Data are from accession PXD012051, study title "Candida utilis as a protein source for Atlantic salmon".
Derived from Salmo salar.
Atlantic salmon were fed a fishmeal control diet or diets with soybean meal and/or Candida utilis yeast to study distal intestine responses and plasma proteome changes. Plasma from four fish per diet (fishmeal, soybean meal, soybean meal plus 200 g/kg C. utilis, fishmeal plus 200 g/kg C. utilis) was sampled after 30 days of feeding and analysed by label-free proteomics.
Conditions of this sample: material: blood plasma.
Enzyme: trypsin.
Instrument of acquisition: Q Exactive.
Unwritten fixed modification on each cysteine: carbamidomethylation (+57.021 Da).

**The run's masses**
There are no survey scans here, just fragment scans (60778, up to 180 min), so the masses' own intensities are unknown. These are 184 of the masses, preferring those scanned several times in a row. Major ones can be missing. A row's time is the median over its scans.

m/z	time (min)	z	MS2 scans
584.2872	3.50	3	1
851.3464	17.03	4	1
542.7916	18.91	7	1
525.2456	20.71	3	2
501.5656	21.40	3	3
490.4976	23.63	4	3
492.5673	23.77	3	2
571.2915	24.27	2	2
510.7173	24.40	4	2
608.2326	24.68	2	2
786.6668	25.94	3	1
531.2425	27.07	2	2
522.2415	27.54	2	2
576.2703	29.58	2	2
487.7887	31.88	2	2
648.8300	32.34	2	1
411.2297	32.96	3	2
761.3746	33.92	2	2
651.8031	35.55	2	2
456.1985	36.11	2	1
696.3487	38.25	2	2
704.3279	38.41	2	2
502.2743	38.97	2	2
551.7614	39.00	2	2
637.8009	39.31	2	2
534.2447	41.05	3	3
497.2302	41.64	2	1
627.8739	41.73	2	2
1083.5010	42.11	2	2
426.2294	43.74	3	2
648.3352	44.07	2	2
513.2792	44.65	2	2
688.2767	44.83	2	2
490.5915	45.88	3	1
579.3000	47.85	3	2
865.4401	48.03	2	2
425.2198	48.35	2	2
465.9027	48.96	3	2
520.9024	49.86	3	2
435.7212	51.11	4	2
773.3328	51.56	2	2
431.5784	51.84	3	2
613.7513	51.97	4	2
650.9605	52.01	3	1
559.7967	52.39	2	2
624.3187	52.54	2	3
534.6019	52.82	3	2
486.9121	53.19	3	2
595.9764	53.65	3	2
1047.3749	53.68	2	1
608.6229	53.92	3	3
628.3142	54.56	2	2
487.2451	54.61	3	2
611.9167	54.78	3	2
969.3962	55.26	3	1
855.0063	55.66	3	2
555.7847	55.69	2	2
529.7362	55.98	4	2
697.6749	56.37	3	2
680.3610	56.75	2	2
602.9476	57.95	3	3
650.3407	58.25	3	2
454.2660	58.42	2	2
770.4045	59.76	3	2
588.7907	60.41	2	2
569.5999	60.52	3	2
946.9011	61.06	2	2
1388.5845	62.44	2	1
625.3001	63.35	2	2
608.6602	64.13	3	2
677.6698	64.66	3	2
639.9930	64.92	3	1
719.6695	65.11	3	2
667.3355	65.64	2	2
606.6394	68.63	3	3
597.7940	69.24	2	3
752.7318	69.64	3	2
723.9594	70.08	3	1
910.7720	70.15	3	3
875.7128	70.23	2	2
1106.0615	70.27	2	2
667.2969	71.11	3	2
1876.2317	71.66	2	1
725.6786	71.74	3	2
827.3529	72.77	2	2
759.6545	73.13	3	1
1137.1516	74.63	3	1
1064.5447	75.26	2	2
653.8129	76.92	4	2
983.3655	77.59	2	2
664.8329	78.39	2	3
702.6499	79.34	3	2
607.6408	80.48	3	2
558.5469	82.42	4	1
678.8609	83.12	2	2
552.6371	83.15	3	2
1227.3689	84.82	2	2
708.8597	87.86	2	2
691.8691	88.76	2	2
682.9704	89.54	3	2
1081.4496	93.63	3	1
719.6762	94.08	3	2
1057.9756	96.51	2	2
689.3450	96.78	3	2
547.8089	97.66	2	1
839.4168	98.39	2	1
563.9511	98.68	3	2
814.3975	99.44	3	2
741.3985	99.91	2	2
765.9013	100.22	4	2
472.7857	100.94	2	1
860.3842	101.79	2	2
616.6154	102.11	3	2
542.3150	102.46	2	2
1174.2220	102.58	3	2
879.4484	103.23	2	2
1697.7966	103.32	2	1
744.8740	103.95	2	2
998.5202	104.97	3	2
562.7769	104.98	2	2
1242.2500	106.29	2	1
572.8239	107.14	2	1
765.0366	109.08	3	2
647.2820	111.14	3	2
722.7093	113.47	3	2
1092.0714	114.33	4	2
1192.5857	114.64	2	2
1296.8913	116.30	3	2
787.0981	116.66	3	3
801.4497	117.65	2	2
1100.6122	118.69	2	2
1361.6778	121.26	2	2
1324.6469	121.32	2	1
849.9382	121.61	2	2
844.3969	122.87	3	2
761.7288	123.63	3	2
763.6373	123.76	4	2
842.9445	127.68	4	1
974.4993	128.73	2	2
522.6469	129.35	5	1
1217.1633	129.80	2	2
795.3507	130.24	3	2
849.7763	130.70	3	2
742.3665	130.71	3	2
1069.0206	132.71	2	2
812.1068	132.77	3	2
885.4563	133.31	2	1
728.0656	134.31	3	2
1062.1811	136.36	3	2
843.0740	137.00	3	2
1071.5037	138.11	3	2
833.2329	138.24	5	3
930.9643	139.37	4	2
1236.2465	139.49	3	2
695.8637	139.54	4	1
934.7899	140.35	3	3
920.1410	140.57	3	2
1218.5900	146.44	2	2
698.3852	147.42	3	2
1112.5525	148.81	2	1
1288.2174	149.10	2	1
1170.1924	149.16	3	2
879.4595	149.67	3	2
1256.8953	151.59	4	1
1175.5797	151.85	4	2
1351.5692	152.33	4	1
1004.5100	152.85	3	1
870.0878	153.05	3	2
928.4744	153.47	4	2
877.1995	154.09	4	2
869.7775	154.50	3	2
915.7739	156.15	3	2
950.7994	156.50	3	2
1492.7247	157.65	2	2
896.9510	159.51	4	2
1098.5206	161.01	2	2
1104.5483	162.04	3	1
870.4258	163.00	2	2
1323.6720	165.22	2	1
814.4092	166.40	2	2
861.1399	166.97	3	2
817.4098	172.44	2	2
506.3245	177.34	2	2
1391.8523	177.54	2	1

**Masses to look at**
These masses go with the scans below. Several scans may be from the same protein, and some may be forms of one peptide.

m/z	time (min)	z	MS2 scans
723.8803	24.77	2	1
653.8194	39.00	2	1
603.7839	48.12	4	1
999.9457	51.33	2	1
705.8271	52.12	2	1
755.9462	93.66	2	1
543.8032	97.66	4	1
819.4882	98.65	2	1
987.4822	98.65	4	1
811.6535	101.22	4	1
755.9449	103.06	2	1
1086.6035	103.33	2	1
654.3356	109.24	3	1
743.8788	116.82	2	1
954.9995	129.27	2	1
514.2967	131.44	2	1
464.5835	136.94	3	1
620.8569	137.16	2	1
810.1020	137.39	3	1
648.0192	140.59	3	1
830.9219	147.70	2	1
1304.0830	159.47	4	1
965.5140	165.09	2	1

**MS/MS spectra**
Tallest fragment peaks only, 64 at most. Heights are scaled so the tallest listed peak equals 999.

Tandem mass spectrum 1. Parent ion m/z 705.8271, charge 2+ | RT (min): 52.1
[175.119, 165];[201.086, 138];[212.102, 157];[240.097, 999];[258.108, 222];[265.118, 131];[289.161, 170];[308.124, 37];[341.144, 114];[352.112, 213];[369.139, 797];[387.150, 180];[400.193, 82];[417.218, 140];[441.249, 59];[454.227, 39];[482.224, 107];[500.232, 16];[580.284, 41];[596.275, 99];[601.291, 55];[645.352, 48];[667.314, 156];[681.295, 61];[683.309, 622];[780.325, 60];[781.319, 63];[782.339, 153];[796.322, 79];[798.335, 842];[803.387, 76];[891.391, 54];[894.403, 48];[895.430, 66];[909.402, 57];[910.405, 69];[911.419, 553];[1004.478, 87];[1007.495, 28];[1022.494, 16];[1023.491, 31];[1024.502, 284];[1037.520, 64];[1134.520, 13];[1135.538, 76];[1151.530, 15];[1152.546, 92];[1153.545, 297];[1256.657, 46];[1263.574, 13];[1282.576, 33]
Leading candidate: none found

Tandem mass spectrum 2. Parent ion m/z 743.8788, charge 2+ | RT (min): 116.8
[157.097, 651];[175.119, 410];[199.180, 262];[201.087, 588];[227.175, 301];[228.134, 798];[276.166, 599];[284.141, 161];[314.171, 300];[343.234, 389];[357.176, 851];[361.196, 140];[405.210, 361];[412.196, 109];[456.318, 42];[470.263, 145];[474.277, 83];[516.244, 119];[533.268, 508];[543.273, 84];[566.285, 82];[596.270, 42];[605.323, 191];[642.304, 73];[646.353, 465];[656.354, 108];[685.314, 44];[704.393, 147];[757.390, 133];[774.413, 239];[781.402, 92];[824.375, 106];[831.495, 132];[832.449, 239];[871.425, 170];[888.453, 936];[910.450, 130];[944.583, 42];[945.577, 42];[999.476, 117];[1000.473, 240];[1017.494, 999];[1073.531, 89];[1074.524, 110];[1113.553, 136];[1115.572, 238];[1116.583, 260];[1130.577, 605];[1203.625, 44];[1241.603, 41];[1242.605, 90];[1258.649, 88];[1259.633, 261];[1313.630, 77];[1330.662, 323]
Leading candidate: [+43.0058]-IAELENQLQETR
Certainty: good, 90%
Could also be: none
Protein: Leucine-rich repeat-containing protein DDB_G0290503 isoform X1 (LOC106569441, A0ABM3CUI0)
Annotation:
175.119,y1
276.166,y2
405.210,y3
533.268,y4
646.353,y5
774.413,y6
888.453,y7
1017.494,y8
1130.577,y9
1259.633,y10
1330.662,y11
157.097,b1
228.134,b2
357.176,b3
470.263,b4
516.244,y4-NH3
757.390,y6-NH3
871.425,y7-NH3
999.476,y8-H2O
1000.473,y8-NH3
1113.553,y9-NH3
1241.603,y10-H2O
1242.605,y10-NH3
1313.630,y11-NH3
824.375,b7-NH3
201.087,int. AE
314.171,int. AEL

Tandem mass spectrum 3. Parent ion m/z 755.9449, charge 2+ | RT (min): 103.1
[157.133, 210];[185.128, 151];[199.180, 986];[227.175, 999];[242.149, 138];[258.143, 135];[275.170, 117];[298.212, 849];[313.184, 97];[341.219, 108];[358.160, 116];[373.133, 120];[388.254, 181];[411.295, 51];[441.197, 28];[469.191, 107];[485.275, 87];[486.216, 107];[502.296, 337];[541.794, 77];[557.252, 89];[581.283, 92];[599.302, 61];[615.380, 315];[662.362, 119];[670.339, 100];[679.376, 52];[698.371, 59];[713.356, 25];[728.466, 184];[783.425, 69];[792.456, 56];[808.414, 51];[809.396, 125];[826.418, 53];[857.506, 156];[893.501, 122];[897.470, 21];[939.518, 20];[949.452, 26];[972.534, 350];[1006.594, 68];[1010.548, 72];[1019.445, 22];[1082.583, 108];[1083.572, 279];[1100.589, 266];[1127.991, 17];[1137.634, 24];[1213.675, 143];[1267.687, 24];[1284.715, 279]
Leading candidate: IIAIQN[+0.9840]EILNLQK
Certainty: firm, 99%
Could also be: none
Protein: Leucine-rich repeat-containing protein DDB_G0290503 isoform X1 (LOC106569441, A0ABM3CUI0)
Annotation:
275.170,y2
388.254,y3
502.296,y4
615.380,y5
728.466,y6
857.506,y7
972.534,y8
1100.589,y9
1213.675,y10
1284.715,y11
227.175,b2
298.212,b3
411.295,b4
783.425,b7
258.143,y2-NH3
485.275,y4-NH3
1082.583,y9-H2O
1083.572,y9-NH3
541.794,y9-H2O(2+)
1267.687,y11-NH3
199.180,a2
157.133,int. IA-CO
185.128,int. IA
242.149,int. IQ
313.184,int. AIQ
341.219,int. ILN
358.160,int. N[+0.9840]EI
373.133,int. QN[+0.9840]E
486.216,int. IQN[+0.9840]E

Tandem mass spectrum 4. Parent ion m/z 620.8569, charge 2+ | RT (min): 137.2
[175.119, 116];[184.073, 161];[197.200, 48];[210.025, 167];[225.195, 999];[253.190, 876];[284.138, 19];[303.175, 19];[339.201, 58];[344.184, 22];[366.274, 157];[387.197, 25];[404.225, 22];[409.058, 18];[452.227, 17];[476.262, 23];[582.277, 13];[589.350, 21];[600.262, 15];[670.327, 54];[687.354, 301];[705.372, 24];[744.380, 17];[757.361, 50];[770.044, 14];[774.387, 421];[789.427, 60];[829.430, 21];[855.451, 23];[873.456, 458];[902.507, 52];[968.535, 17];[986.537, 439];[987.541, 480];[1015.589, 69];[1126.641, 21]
Leading candidate: PQLIAEIMGLR
Certainty: fair, 80%
Could also be: none
Protein: Leucine-rich repeat-containing protein DDB_G0290503 isoform X1 (LOC106569441, A0ABM3CUI0), if the peptide is right
Annotation:
175.119,y1
476.262,y4
589.350,y5
789.427,y7
902.507,y8
1015.589,y9
339.201,b3

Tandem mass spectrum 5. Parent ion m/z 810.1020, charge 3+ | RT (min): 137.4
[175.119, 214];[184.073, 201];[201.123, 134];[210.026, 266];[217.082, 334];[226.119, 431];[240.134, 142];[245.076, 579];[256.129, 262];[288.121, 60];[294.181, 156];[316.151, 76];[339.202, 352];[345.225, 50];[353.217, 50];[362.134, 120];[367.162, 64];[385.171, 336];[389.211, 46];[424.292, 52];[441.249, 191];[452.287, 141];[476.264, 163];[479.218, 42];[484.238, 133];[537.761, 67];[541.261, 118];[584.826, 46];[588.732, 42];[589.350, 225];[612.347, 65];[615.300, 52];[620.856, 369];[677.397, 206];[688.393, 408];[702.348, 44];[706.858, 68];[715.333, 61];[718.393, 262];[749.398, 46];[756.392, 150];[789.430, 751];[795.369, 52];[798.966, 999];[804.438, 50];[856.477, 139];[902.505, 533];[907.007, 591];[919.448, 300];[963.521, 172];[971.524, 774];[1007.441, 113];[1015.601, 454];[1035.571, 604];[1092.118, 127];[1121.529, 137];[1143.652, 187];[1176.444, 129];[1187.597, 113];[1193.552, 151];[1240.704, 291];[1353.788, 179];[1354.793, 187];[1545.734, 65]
Leading candidate: DELKETDSRIPQLIAEIMGLR via the M+1 peak
Certainty: firm, 99%
Could also be: none
Protein: Leucine-rich repeat-containing protein DDB_G0290503 isoform X1 (LOC106569441, A0ABM3CUI0)
Annotation:
175.119,y1
345.225,y3
476.264,y4
589.350,y5
718.393,y6
789.430,y7
902.505,y8
1015.601,y9
1143.652,y10
1240.704,y11
620.856,y11(2+)
1353.788,y12
677.397,y12(2+)
798.966,y14(2+)
856.477,y15(2+)
907.007,y16(2+)
971.524,y17(2+)
1035.571,y18(2+)
1092.118,y19(2+)
245.076,b2
615.300,b5
537.761,b9(2+)
1187.597,b10
706.858,b12(2+)
612.347,y11-NH3(2+)
217.082,a2
226.119,int. PQ
339.202,int. IPQ
452.287,int. IPQL
1354.793,y12 M+1

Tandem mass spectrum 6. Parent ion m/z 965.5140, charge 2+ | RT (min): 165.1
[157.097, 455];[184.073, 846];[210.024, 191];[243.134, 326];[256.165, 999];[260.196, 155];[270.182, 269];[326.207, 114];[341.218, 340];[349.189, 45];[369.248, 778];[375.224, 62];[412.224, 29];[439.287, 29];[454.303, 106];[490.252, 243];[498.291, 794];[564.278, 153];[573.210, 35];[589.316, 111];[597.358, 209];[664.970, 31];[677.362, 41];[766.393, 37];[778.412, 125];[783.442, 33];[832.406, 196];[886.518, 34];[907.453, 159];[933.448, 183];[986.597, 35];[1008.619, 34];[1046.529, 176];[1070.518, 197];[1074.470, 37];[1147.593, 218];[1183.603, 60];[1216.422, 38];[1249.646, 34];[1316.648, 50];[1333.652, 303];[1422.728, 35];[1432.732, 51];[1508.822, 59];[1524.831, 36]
Leading candidate: [+43.0058]-LVLEVWTLTNEVDDLK
Certainty: good, 90%
Could also be: none
Protein: Leucine-rich repeat-containing protein DDB_G0290503 isoform X1 (LOC106569441, A0ABM3CUI0)
Annotation:
260.196,y2
375.224,y3
490.252,y4
589.316,y5
832.406,y7
933.448,y8
1046.529,y9
1147.593,y10
1333.652,y11
1432.732,y12
157.097,b1
256.165,b2
369.248,b3
498.291,b4
597.358,b5
783.442,b6
1316.648,y11-NH3
243.134,int. LE

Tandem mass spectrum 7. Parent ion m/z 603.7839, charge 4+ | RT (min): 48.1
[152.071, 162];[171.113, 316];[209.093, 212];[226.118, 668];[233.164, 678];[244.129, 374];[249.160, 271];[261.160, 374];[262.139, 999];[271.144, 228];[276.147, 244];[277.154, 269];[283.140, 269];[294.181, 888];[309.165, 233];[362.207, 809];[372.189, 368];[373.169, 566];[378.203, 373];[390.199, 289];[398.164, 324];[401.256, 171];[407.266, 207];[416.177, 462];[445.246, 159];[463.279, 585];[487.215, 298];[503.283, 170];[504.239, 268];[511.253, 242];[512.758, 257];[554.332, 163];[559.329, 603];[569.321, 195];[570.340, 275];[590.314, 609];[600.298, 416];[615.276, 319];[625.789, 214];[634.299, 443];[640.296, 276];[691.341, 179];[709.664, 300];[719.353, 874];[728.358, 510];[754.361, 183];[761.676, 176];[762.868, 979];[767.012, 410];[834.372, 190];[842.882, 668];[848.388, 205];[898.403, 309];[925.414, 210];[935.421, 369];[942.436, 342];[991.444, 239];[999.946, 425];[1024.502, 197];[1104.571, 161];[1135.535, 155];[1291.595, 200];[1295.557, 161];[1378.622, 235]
Leading candidate: LGDKDAQCSGLQDRYDSLQDK
Certainty: firm, 99%
Could also be: none
Protein: Leucine-rich repeat-containing protein DDB_G0290503 isoform X1 (LOC106569441, A0ABM3CUI0)
Annotation:
262.139,y2
390.199,y3
503.283,y4
590.314,y5
1024.502,y8
512.758,y8(2+)
634.299,y10(2+)
719.353,y12(2+)
762.868,y13(2+)
842.882,y14(2+)
942.436,y16(2+)
999.946,y17(2+)
709.664,y18(3+)
767.012,y20(3+)
171.113,b2
600.298,b6
728.358,b7
244.129,y2-H2O
372.189,y3-H2O
373.169,y3-NH3
504.239,y8-NH3(2+)
625.789,y10-NH3(2+)
754.361,y13-NH3(2+)
834.372,y14-NH3(2+)
898.403,y15-NH3(2+)
511.253,b5-H2O
416.177,int. GDKD

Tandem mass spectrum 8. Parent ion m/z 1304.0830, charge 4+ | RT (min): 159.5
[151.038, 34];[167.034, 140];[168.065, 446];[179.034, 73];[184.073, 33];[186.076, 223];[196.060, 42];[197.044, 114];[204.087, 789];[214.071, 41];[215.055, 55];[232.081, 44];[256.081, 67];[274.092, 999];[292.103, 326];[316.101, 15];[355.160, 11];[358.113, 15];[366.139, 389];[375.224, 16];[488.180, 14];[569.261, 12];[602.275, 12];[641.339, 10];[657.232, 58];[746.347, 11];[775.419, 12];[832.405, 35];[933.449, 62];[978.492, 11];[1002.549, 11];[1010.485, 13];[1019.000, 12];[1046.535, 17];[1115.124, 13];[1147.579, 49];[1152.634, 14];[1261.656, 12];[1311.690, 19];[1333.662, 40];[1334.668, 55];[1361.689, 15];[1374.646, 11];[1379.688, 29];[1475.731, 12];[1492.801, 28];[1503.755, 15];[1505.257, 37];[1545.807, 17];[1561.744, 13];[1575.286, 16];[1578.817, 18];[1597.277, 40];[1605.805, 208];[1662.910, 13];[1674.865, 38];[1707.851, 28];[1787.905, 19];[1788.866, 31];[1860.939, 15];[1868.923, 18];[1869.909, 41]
Leading candidate: unknown

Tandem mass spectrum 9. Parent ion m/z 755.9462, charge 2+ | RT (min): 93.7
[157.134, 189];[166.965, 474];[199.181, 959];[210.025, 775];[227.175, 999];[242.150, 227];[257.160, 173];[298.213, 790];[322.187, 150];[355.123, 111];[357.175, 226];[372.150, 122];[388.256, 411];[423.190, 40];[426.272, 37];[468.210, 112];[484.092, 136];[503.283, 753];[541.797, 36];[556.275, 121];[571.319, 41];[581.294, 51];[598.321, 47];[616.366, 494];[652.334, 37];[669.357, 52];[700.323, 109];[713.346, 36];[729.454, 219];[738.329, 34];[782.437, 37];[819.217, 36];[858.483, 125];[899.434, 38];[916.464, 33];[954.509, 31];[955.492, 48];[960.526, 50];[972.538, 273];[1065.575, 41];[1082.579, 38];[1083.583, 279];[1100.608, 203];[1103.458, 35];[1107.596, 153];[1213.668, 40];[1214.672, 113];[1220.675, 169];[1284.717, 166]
Same precursor as scan 3, but 9 min earlier. A modification may sit on another residue here, which would move the fragments between the two sites. The peaks in common include that scan's b2, b3, y3, y8, y10 and y11.
Leading candidate: IIAIQNEILN[+0.9840]LQK
Certainty: firm, 99%
Could also be: none
Protein: Leucine-rich repeat-containing protein DDB_G0290503 isoform X1 (LOC106569441, A0ABM3CUI0)
Annotation:
388.256,y3
503.283,y4
616.366,y5
729.454,y6
972.538,y8
1213.668,y10
1284.717,y11
227.175,b2
298.213,b3
782.437,b7
257.160,y2-H2O
1082.579,y9-H2O
541.797,y9-H2O(2+)
199.181,a2
242.150,int. IQ
357.175,int. NEI
372.150,int. QNE
426.272,int. IAIQ

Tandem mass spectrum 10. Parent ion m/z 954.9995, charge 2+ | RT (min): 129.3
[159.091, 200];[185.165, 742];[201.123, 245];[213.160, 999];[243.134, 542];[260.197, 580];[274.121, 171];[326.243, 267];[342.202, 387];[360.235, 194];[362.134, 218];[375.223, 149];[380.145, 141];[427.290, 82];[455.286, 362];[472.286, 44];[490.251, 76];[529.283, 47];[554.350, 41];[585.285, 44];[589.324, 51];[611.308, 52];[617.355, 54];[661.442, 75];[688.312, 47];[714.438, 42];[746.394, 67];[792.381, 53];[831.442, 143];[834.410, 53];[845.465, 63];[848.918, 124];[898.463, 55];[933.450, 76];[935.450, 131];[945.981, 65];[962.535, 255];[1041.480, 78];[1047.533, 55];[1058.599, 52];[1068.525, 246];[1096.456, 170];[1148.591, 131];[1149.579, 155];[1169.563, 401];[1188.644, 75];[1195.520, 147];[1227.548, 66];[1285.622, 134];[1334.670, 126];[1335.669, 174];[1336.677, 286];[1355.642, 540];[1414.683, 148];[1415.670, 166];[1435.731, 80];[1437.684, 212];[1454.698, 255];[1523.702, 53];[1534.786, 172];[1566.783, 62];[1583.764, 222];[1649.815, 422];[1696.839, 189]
Relative to scan 6, the neutral mass is about 21.03 Da lighter. Shared peaks include that scan's y2, y3, y4 and y5.
Leading candidate: LVLEVWTLTNEVDDLK with a sodium ion in place of a proton (+21.982 Da) (unlocalised)
Certainty: good, 90%
Could also be: none
Protein: Leucine-rich repeat-containing protein DDB_G0290503 isoform X1 (LOC106569441, A0ABM3CUI0)
Annotation:
260.197,y2
375.223,y3
490.251,y4
589.324,y5
1068.525,y9
1169.563,y10
585.285,y10(2+)
1355.642,y11
1454.698,y12
1583.764,y13
792.381,y13(2+)
1696.839,y14
848.918,y14(2+)
898.463,y15(2+)
213.160,b2
326.243,b3
455.286,b4
554.350,b5
1534.786,b13
1649.815,b14
1437.684,y12-NH3
185.165,a2
427.290,a4
243.134,int. LE
342.202,int. VLE
159.091,imm(W)

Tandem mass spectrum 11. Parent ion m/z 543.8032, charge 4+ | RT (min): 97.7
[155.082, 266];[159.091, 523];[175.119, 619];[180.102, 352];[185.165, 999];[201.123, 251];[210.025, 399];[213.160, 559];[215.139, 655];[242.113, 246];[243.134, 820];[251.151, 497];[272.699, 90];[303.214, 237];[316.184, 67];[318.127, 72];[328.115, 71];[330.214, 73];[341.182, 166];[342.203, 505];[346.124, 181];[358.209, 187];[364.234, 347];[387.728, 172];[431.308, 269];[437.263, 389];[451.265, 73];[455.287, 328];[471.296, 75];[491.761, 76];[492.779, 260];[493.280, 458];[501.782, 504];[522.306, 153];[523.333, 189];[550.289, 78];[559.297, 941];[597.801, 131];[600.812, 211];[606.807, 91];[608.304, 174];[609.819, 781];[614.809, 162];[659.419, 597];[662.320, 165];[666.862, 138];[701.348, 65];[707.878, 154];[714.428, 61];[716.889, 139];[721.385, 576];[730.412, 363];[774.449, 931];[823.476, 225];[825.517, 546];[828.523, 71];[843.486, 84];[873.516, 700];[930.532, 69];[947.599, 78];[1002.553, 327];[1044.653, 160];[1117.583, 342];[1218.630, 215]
Against scan 10, the neutral mass is about 263.20 Da heavier. The peaks in common include scan 10's b2 and b4. Moved by the same mass, divided by the ion's charge: that scan's y10(2+) to 716.889 (y12(2+) here).
Leading candidate: LVLEVWTLTN[+0.9840]EVDDLKKR
Certainty: firm, 99%
Could also be: none
Protein: Leucine-rich repeat-containing protein DDB_G0290503 isoform X1 (LOC106569441, A0ABM3CUI0)
Annotation:
175.119,y1
303.214,y2
431.308,y3
272.699,y4(2+)
659.419,y5
330.214,y5(2+)
774.449,y6
387.728,y6(2+)
873.516,y7
437.263,y7(2+)
1002.553,y8
501.782,y8(2+)
1117.583,y9
559.297,y9(2+)
1218.630,y10
609.819,y10(2+)
716.889,y12(2+)
213.160,b2
455.287,b4
492.779,y8-H2O(2+)
550.289,y9-H2O(2+)
600.812,y10-H2O(2+)
707.878,y12-H2O(2+)
823.476,b7-H2O
185.165,a2
215.139,int. TL
243.134,int. LE
316.184,int. TLT
328.115,int. TN[+0.9840]E-H2O
342.203,int. VLE
346.124,int. TN[+0.9840]E
159.091,imm(W)

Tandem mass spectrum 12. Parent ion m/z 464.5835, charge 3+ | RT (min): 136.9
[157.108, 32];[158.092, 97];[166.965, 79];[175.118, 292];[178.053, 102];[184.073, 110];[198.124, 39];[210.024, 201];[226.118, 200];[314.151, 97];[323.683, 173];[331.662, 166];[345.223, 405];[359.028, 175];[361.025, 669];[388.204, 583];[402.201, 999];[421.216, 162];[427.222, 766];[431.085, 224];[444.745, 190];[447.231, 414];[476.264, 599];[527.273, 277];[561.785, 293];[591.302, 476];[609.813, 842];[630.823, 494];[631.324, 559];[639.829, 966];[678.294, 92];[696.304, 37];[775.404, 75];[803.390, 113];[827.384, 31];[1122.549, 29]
Leading candidate: IPQLIAEIMGLR plus a calcium ion in place of two protons (+37.947 Da), site not determined
Certainty: good, 90%
Could also be: none
Protein: Leucine-rich repeat-containing protein DDB_G0290503 isoform X1 (LOC106569441, A0ABM3CUI0)
Annotation:
175.118,y1
345.223,y3
476.264,y4
527.273,y9(2+)
591.302,y10(2+)
639.829,y11(2+)
803.390,b7
157.108,y1-H2O
158.092,y1-NH3
630.823,y11-H2O(2+)
775.404,a7
631.324,y11-H2O(2+) M+1

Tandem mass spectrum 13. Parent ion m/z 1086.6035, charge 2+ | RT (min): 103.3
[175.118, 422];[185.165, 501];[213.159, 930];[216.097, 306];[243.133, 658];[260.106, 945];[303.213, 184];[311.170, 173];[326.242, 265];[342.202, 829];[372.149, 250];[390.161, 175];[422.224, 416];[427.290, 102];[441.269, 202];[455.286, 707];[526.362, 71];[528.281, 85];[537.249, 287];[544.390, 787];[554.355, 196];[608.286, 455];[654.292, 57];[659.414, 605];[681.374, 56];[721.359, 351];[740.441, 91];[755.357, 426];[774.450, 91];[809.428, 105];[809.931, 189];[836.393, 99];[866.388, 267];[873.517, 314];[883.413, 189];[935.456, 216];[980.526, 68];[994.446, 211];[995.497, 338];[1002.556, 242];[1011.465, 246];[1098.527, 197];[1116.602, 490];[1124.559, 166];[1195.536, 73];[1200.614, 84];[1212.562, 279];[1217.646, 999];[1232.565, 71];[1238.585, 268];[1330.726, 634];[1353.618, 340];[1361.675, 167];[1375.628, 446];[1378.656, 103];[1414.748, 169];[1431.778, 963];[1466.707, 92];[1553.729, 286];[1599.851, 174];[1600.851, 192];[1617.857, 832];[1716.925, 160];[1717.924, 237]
Leading candidate: LVLEVWTLTNEVDDLKKR via the M+1 peak
Certainty: firm, 99%
Could also be: none
Protein: Leucine-rich repeat-containing protein DDB_G0290503 isoform X1 (LOC106569441, A0ABM3CUI0)
Annotation:
175.118,y1
303.213,y2
544.390,y4
659.414,y5
774.450,y6
873.517,y7
1002.556,y8
1116.602,y9
1217.646,y10
1330.726,y11
1431.778,y12
1617.857,y13
809.428,y13(2+)
1716.925,y14
213.159,b2
326.242,b3
455.286,b4
554.355,b5
740.441,b6
1200.614,y10-NH3
1414.748,y12-NH3
1599.851,y13-H2O
1600.851,y13-NH3
185.165,a2
427.290,a4
526.362,a5
216.097,int. TN
243.133,int. LE
342.202,int. VLE
441.269,int. VLEV
528.281,int. LEVW
809.931,y13(2+) M+1
1717.924,y14 M+1

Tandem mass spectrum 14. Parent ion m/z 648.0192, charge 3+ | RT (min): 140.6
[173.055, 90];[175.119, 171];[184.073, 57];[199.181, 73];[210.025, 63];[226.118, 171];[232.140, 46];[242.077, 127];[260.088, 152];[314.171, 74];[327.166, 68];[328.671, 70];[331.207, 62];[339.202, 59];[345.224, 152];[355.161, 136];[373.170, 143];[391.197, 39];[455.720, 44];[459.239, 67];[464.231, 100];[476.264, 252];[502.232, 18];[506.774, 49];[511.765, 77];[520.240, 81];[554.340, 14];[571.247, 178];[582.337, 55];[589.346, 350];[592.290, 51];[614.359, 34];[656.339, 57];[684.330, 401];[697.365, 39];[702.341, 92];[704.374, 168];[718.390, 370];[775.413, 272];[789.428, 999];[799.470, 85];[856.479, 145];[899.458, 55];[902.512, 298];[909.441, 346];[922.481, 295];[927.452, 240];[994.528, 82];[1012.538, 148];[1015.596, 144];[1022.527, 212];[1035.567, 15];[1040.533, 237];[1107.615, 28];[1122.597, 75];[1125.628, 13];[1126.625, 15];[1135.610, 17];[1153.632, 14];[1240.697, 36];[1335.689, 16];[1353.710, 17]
Relative to scan 12, the neutral mass is about 550.31 Da heavier. The peaks in common include scan 12's y1, y3 and y4. Shifted by that mass: scan 12's b7 to 1353.710 (b12 here).
Leading candidate: ETDSRIPQLIAEIMGLR
Certainty: firm, 99%
Could also be: none
Protein: Leucine-rich repeat-containing protein DDB_G0290503 isoform X1 (LOC106569441, A0ABM3CUI0)
Annotation:
175.119,y1
345.224,y3
476.264,y4
589.346,y5
718.390,y6
789.428,y7
902.512,y8
1015.596,y9
1240.697,y11
856.479,y15(2+)
702.341,b6
927.452,b8
464.231,b8(2+)
1040.533,b9
1353.710,b12
459.239,y4-NH3
1126.625,y10-NH3
571.247,b5-H2O
684.330,b6-H2O
391.197,b7-H2O(2+)
909.441,b8-H2O
455.720,b8-NH3(2+)
1022.527,b9-H2O
511.765,b9-H2O(2+)
1135.610,b10-H2O
1335.689,b12-H2O
899.458,a8
1012.538,a9
226.118,int. PQ
314.171,int. IAE
339.202,int. IPQ

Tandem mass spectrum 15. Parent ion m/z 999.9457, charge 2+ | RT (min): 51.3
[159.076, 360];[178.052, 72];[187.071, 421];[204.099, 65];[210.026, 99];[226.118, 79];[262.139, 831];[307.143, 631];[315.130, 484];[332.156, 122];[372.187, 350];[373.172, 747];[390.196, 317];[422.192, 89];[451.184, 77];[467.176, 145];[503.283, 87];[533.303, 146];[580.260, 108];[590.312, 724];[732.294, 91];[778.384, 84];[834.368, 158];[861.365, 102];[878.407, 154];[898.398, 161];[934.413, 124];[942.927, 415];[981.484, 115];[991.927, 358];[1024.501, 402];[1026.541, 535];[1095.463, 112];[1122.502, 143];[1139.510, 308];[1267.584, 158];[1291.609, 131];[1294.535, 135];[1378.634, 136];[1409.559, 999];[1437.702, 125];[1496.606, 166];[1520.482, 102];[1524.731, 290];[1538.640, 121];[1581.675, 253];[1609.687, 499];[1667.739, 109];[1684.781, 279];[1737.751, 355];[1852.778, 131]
Relative to scan 7, the neutral mass is about 413.23 Da lighter. Recurring here: that scan's y2, y3, y4, y5 and y8. Shifted by that mass: that scan's b6 to 187.071 (b2 here), b7 to 315.130 (b3 here).
Leading candidate: DAQCSGLQDRYDSLQDK
Certainty: firm, 99%
Could also be: none
Protein: Leucine-rich repeat-containing protein DDB_G0290503 isoform X1 (LOC106569441, A0ABM3CUI0)
Annotation:
262.139,y2
390.196,y3
503.283,y4
590.312,y5
1024.501,y8
1139.510,y9
1267.584,y10
1437.702,y12
1524.731,y13
1684.781,y14
187.071,b2
315.130,b3
732.294,b7
1294.535,b11
1409.559,b12
1496.606,b13
1609.687,b14
1737.751,b15
1852.778,b16
372.187,y3-H2O
373.172,y3-NH3
1122.502,y9-NH3
1667.739,y14-NH3
834.368,y14-NH3(2+)
898.398,y15-NH3(2+)
159.076,a2

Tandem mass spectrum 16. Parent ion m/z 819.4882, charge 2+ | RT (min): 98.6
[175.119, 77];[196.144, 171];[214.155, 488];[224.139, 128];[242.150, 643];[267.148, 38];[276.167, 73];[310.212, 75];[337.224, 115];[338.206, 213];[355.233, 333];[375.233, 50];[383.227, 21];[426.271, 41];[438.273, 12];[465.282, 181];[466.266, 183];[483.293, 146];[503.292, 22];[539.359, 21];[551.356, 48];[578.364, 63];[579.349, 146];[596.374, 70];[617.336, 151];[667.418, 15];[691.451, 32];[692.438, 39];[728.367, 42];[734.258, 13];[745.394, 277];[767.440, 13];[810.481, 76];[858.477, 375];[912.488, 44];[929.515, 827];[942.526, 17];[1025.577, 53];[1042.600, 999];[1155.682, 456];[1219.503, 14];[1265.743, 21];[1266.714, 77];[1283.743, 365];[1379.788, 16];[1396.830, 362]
Leading candidate: QILQIIALQNQVTR
Certainty: firm, 99%
Could also be: none
Protein: Leucine-rich repeat-containing protein DDB_G0290503 isoform X1 (LOC106569441, A0ABM3CUI0)
Annotation:
175.119,y1
276.167,y2
375.233,y3
503.292,y4
617.336,y5
745.394,y6
858.477,y7
929.515,y8
1042.600,y9
1155.682,y10
1283.743,y11
1396.830,y12
242.150,b2
355.233,b3
483.293,b4
596.374,b5
728.367,y6-NH3
912.488,y8-NH3
1025.577,y9-NH3
1266.714,y11-NH3
1379.788,y12-NH3
224.139,b2-H2O
337.224,b3-H2O
338.206,b3-NH3
465.282,b4-H2O
466.266,b4-NH3
578.364,b5-H2O
579.349,b5-NH3
691.451,b6-H2O
692.438,b6-NH3
214.155,a2
810.481,precursor-H2O(2+)
426.271,int. QIIA

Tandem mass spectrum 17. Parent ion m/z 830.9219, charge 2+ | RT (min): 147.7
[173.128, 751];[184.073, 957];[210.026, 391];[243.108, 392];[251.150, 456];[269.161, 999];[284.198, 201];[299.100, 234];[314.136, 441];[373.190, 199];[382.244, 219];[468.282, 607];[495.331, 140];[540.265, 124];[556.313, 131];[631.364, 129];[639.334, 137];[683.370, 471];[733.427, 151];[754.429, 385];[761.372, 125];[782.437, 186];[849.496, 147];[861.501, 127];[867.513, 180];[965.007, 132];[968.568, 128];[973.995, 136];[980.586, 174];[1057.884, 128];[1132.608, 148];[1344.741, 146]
Leading candidate: DSNNSYLIMQILHL
Certainty: firm, 99%
Could also be: none
Protein: Leucine-rich repeat-containing protein DDB_G0290503 isoform X1 (LOC106569441, A0ABM3CUI0)
Annotation:
269.161,y2
382.244,y3
495.331,y4
754.429,y6
867.513,y7
980.586,y8
1344.741,y11
251.150,y2-H2O
299.100,b3-H2O
373.190,int. IMQ

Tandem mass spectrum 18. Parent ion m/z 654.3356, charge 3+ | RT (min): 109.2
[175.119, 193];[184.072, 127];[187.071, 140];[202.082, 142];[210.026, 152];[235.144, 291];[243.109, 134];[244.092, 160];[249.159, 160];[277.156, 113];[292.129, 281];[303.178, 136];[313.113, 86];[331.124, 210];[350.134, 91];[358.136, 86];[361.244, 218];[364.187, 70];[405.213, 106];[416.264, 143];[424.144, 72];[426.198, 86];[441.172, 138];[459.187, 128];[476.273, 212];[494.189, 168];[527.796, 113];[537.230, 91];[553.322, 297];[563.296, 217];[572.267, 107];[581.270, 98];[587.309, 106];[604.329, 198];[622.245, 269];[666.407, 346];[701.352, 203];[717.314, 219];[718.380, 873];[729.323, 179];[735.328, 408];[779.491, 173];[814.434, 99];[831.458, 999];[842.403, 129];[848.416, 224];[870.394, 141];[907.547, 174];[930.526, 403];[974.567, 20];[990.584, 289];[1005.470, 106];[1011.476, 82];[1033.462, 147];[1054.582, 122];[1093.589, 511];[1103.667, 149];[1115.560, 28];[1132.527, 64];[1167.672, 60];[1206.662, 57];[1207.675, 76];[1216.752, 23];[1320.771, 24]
Leading candidate: DSNNSYLIM[+15.9949]QILHLQR
Certainty: firm, 99%
Could also be: none
Protein: Leucine-rich repeat-containing protein DDB_G0290503 isoform X1 (LOC106569441, A0ABM3CUI0)
Annotation:
175.119,y1
303.178,y2
416.264,y3
553.322,y4
666.407,y5
779.491,y6
907.547,y7
1054.582,y8
527.796,y8(2+)
1167.672,y9
990.584,y8-CH4SO
1103.667,y9-CH4SO
1216.752,y10-CH4SO
814.434,y13-NH3(2+)

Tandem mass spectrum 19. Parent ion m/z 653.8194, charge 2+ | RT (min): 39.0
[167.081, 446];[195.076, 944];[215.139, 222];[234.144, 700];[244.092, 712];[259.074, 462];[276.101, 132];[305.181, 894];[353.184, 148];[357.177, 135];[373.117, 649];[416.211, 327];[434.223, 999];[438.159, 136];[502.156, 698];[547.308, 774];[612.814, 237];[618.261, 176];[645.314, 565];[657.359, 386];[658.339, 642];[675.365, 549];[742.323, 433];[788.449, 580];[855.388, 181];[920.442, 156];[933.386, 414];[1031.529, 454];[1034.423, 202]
Leading candidate: QM[+15.9949]NEIQIEASK
Certainty: firm, 99%
Could also be: none
Protein: Leucine-rich repeat-containing protein DDB_G0290503 isoform X1 (LOC106569441, A0ABM3CUI0)
Annotation:
234.144,y2
305.181,y3
434.223,y4
547.308,y5
675.365,y6
788.449,y7
1031.529,y9
276.101,b2
416.211,y4-H2O
657.359,y6-H2O
658.339,y6-NH3
259.074,b2-NH3
373.117,b3-NH3
502.156,b4-NH3
742.323,b6-H2O
244.092,int. NE
357.177,int. NEI

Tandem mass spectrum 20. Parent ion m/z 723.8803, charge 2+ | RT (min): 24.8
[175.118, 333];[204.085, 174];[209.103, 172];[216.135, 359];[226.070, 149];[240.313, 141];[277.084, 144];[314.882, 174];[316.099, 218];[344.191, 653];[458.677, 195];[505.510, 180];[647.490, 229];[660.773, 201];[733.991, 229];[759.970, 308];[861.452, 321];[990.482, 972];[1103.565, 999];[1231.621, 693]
Leading candidate: SKQLEENTTQLR
Certainty: good, 90%
Could also be: none
Protein: Leucine-rich repeat-containing protein DDB_G0290503 isoform X1 (LOC106569441, A0ABM3CUI0)
Annotation:
175.118,y1
990.482,y8
1103.565,y9
1231.621,y10
216.135,b2
344.191,b3

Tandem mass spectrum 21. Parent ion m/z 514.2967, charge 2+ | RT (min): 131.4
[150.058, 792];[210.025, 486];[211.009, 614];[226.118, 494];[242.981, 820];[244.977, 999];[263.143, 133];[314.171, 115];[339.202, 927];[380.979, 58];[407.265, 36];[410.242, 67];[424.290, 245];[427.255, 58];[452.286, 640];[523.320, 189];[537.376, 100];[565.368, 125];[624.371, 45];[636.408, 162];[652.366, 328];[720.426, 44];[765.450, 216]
Leading candidate: IPQLIAEIM
Certainty: firm, 99%
Could also be: none
Protein: Leucine-rich repeat-containing protein DDB_G0290503 isoform X1 (LOC106569441, A0ABM3CUI0)
Annotation:
150.058,y1
263.143,y2
339.202,b3
452.286,b4
565.368,b5
636.408,b6
765.450,b7
424.290,a4
537.376,a5
314.171,int. IAE
427.255,int. LIAE
523.320,int. PQLIA
652.366,int. PQLIAE

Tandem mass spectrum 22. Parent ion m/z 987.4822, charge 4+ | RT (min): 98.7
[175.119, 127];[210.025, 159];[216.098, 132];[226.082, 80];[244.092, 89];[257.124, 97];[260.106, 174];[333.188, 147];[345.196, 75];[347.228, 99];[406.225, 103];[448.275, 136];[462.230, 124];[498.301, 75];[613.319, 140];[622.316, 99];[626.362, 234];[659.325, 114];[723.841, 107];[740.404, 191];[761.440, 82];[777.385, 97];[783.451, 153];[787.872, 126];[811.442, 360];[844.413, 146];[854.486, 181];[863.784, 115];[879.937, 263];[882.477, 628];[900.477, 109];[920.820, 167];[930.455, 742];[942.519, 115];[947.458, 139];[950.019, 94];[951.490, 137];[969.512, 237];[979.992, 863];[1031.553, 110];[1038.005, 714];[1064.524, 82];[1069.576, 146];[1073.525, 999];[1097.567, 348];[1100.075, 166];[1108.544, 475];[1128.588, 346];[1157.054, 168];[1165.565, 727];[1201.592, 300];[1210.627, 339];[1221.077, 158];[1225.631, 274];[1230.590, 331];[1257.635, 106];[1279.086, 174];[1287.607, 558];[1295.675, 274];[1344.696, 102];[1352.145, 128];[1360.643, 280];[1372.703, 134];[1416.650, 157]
Leading candidate: LRDIQNAASQQFNENAADVTALQEQLEAREEESAR via the M+2 peak
Certainty: firm, 98%
Could also be: none
Protein: Leucine-rich repeat-containing protein DDB_G0290503 isoform X1 (LOC106569441, A0ABM3CUI0)
Annotation:
175.119,y1
333.188,y3
462.230,y4
947.458,y8
659.325,y11(2+)
723.841,y12(2+)
787.872,y13(2+)
844.413,y14(2+)
879.937,y15(2+)
930.455,y16(2+)
979.992,y17(2+)
1108.544,y20(2+)
1165.565,y21(2+)
777.385,y21(3+)
1360.643,y24(2+)
498.301,b4
626.362,b5
740.404,b6
811.442,b7
406.225,b7(2+)
882.477,b8
969.512,b9
1097.567,b10
1225.631,b11
613.319,b11(2+)
1372.703,b12
1064.524,y19-NH3(2+)
1157.054,y21-NH3(2+)
1221.077,y22-H2O(2+)
1352.145,y24-NH3(2+)
951.490,b9-H2O
783.451,a7
854.486,a8
1069.576,a10
1344.696,a12
216.098,int. SQ
226.082,int. NE-H2O
244.092,int. NE
257.124,int. QQ

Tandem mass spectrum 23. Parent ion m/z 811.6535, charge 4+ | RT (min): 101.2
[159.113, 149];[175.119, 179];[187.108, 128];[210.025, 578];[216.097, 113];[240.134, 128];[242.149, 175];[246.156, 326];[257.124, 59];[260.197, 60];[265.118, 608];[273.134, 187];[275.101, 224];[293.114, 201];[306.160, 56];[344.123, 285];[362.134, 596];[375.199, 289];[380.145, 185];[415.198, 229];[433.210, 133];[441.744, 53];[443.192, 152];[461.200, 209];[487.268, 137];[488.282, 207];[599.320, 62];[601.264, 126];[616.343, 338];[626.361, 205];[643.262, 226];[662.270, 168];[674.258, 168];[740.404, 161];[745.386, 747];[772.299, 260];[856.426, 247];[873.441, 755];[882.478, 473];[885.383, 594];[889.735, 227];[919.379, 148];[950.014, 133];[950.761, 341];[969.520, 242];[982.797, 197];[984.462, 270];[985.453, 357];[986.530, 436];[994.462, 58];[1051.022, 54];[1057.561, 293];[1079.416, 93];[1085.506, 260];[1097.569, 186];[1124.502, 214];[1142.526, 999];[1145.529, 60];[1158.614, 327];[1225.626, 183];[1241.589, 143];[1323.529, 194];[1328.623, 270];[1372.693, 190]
Leading candidate: LRDIQNAASQQFNENAADVTALQEQLEAR
Certainty: firm, 99%
Could also be: none
Protein: Leucine-rich repeat-containing protein DDB_G0290503 isoform X1 (LOC106569441, A0ABM3CUI0)
Annotation:
175.119,y1
246.156,y2
375.199,y3
488.282,y4
616.343,y5
745.386,y6
873.441,y7
986.530,y8
1057.561,y9
1158.614,y10
626.361,b5
740.404,b6
882.478,b8
441.744,b8(2+)
969.520,b9
1097.569,b10
1225.626,b11
1372.693,b12
599.320,y5-NH3
985.453,b18-NH3(2+)
1085.506,b20-NH3(2+)
1241.589,b23-NH3(2+)
216.097,int. SQ
242.149,int. IQ
257.124,int. QQ
Likely interfering peptide: NWPFCSDDDWGPK, charge 2, m/z 812.33; its peaks: y4 487.268, y8 919.379, y9 1079.416, y11 1323.529

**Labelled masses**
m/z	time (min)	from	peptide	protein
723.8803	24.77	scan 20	SKQLEENTTQLR	Leucine-rich repeat-containing protein DDB_G0290503 isoform X1 (A0ABM3CUI0)
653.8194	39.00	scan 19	QM[+15.9949]NEIQIEASK	Leucine-rich repeat-containing protein DDB_G0290503 isoform X1 (A0ABM3CUI0)
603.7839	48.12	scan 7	LGDKDAQCSGLQDRYDSLQDK	Leucine-rich repeat-containing protein DDB_G0290503 isoform X1 (A0ABM3CUI0)
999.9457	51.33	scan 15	DAQCSGLQDRYDSLQDK	Leucine-rich repeat-containing protein DDB_G0290503 isoform X1 (A0ABM3CUI0)
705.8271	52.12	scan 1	unknown	-
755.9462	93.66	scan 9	IIAIQNEILN[+0.9840]LQK	Leucine-rich repeat-containing protein DDB_G0290503 isoform X1 (A0ABM3CUI0)
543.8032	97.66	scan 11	LVLEVWTLTN[+0.9840]EVDDLKKR	Leucine-rich repeat-containing protein DDB_G0290503 isoform X1 (A0ABM3CUI0)
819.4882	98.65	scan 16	QILQIIALQNQVTR	Leucine-rich repeat-containing protein DDB_G0290503 isoform X1 (A0ABM3CUI0)
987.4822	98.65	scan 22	LRDIQNAASQQFNENAADVTALQEQLEAREEESAR via the M+2 peak	Leucine-rich repeat-containing protein DDB_G0290503 isoform X1 (A0ABM3CUI0)
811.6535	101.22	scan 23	LRDIQNAASQQFNENAADVTALQEQLEAR	Leucine-rich repeat-containing protein DDB_G0290503 isoform X1 (A0ABM3CUI0)
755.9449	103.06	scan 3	IIAIQN[+0.9840]EILNLQK	Leucine-rich repeat-containing protein DDB_G0290503 isoform X1 (A0ABM3CUI0)
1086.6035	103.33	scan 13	LVLEVWTLTNEVDDLKKR via the M+1 peak	Leucine-rich repeat-containing protein DDB_G0290503 isoform X1 (A0ABM3CUI0)
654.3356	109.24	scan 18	DSNNSYLIM[+15.9949]QILHLQR	Leucine-rich repeat-containing protein DDB_G0290503 isoform X1 (A0ABM3CUI0)
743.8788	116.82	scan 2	[+43.0058]-IAELENQLQETR	Leucine-rich repeat-containing protein DDB_G0290503 isoform X1 (A0ABM3CUI0)
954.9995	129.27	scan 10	LVLEVWTLTNEVDDLK + a sodium ion in place of a proton (+21.982 Da) (site open)	Leucine-rich repeat-containing protein DDB_G0290503 isoform X1 (A0ABM3CUI0)
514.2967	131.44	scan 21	IPQLIAEIM	Leucine-rich repeat-containing protein DDB_G0290503 isoform X1 (A0ABM3CUI0)
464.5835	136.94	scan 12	IPQLIAEIMGLR with a calcium ion in place of two protons (+37.947 Da); the site is not settled	Leucine-rich repeat-containing protein DDB_G0290503 isoform X1 (A0ABM3CUI0)
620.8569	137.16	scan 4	PQLIAEIMGLR (uncertain)	Leucine-rich repeat-containing protein DDB_G0290503 isoform X1 (A0ABM3CUI0), if the peptide is right
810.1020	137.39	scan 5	DELKETDSRIPQLIAEIMGLR via the M+1 peak	Leucine-rich repeat-containing protein DDB_G0290503 isoform X1 (A0ABM3CUI0)
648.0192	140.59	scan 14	ETDSRIPQLIAEIMGLR	Leucine-rich repeat-containing protein DDB_G0290503 isoform X1 (A0ABM3CUI0)
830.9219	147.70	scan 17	DSNNSYLIMQILHL	Leucine-rich repeat-containing protein DDB_G0290503 isoform X1 (A0ABM3CUI0)
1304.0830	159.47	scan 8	unknown	-
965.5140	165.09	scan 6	[+43.0058]-LVLEVWTLTNEVDDLK	Leucine-rich repeat-containing protein DDB_G0290503 isoform X1 (A0ABM3CUI0)

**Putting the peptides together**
- Scans 2, 3, 5, 6, 7, 9, 10, 11, 12, 13, 14, 15, 16, 17, 18, 19, 20, 21, 22 and 23: 17 peptides of Leucine-rich repeat-containing protein DDB_G0290503 isoform X1 (LOC106569441, A0ABM3CUI0). These scans cover residues 701-716, 718-752, 764-784, 802-819, 861-873, 908-921, 937-948, 956-976, 1008-1019 and 1038-1048 of its 2322 residues. Scan 4 may belong here too.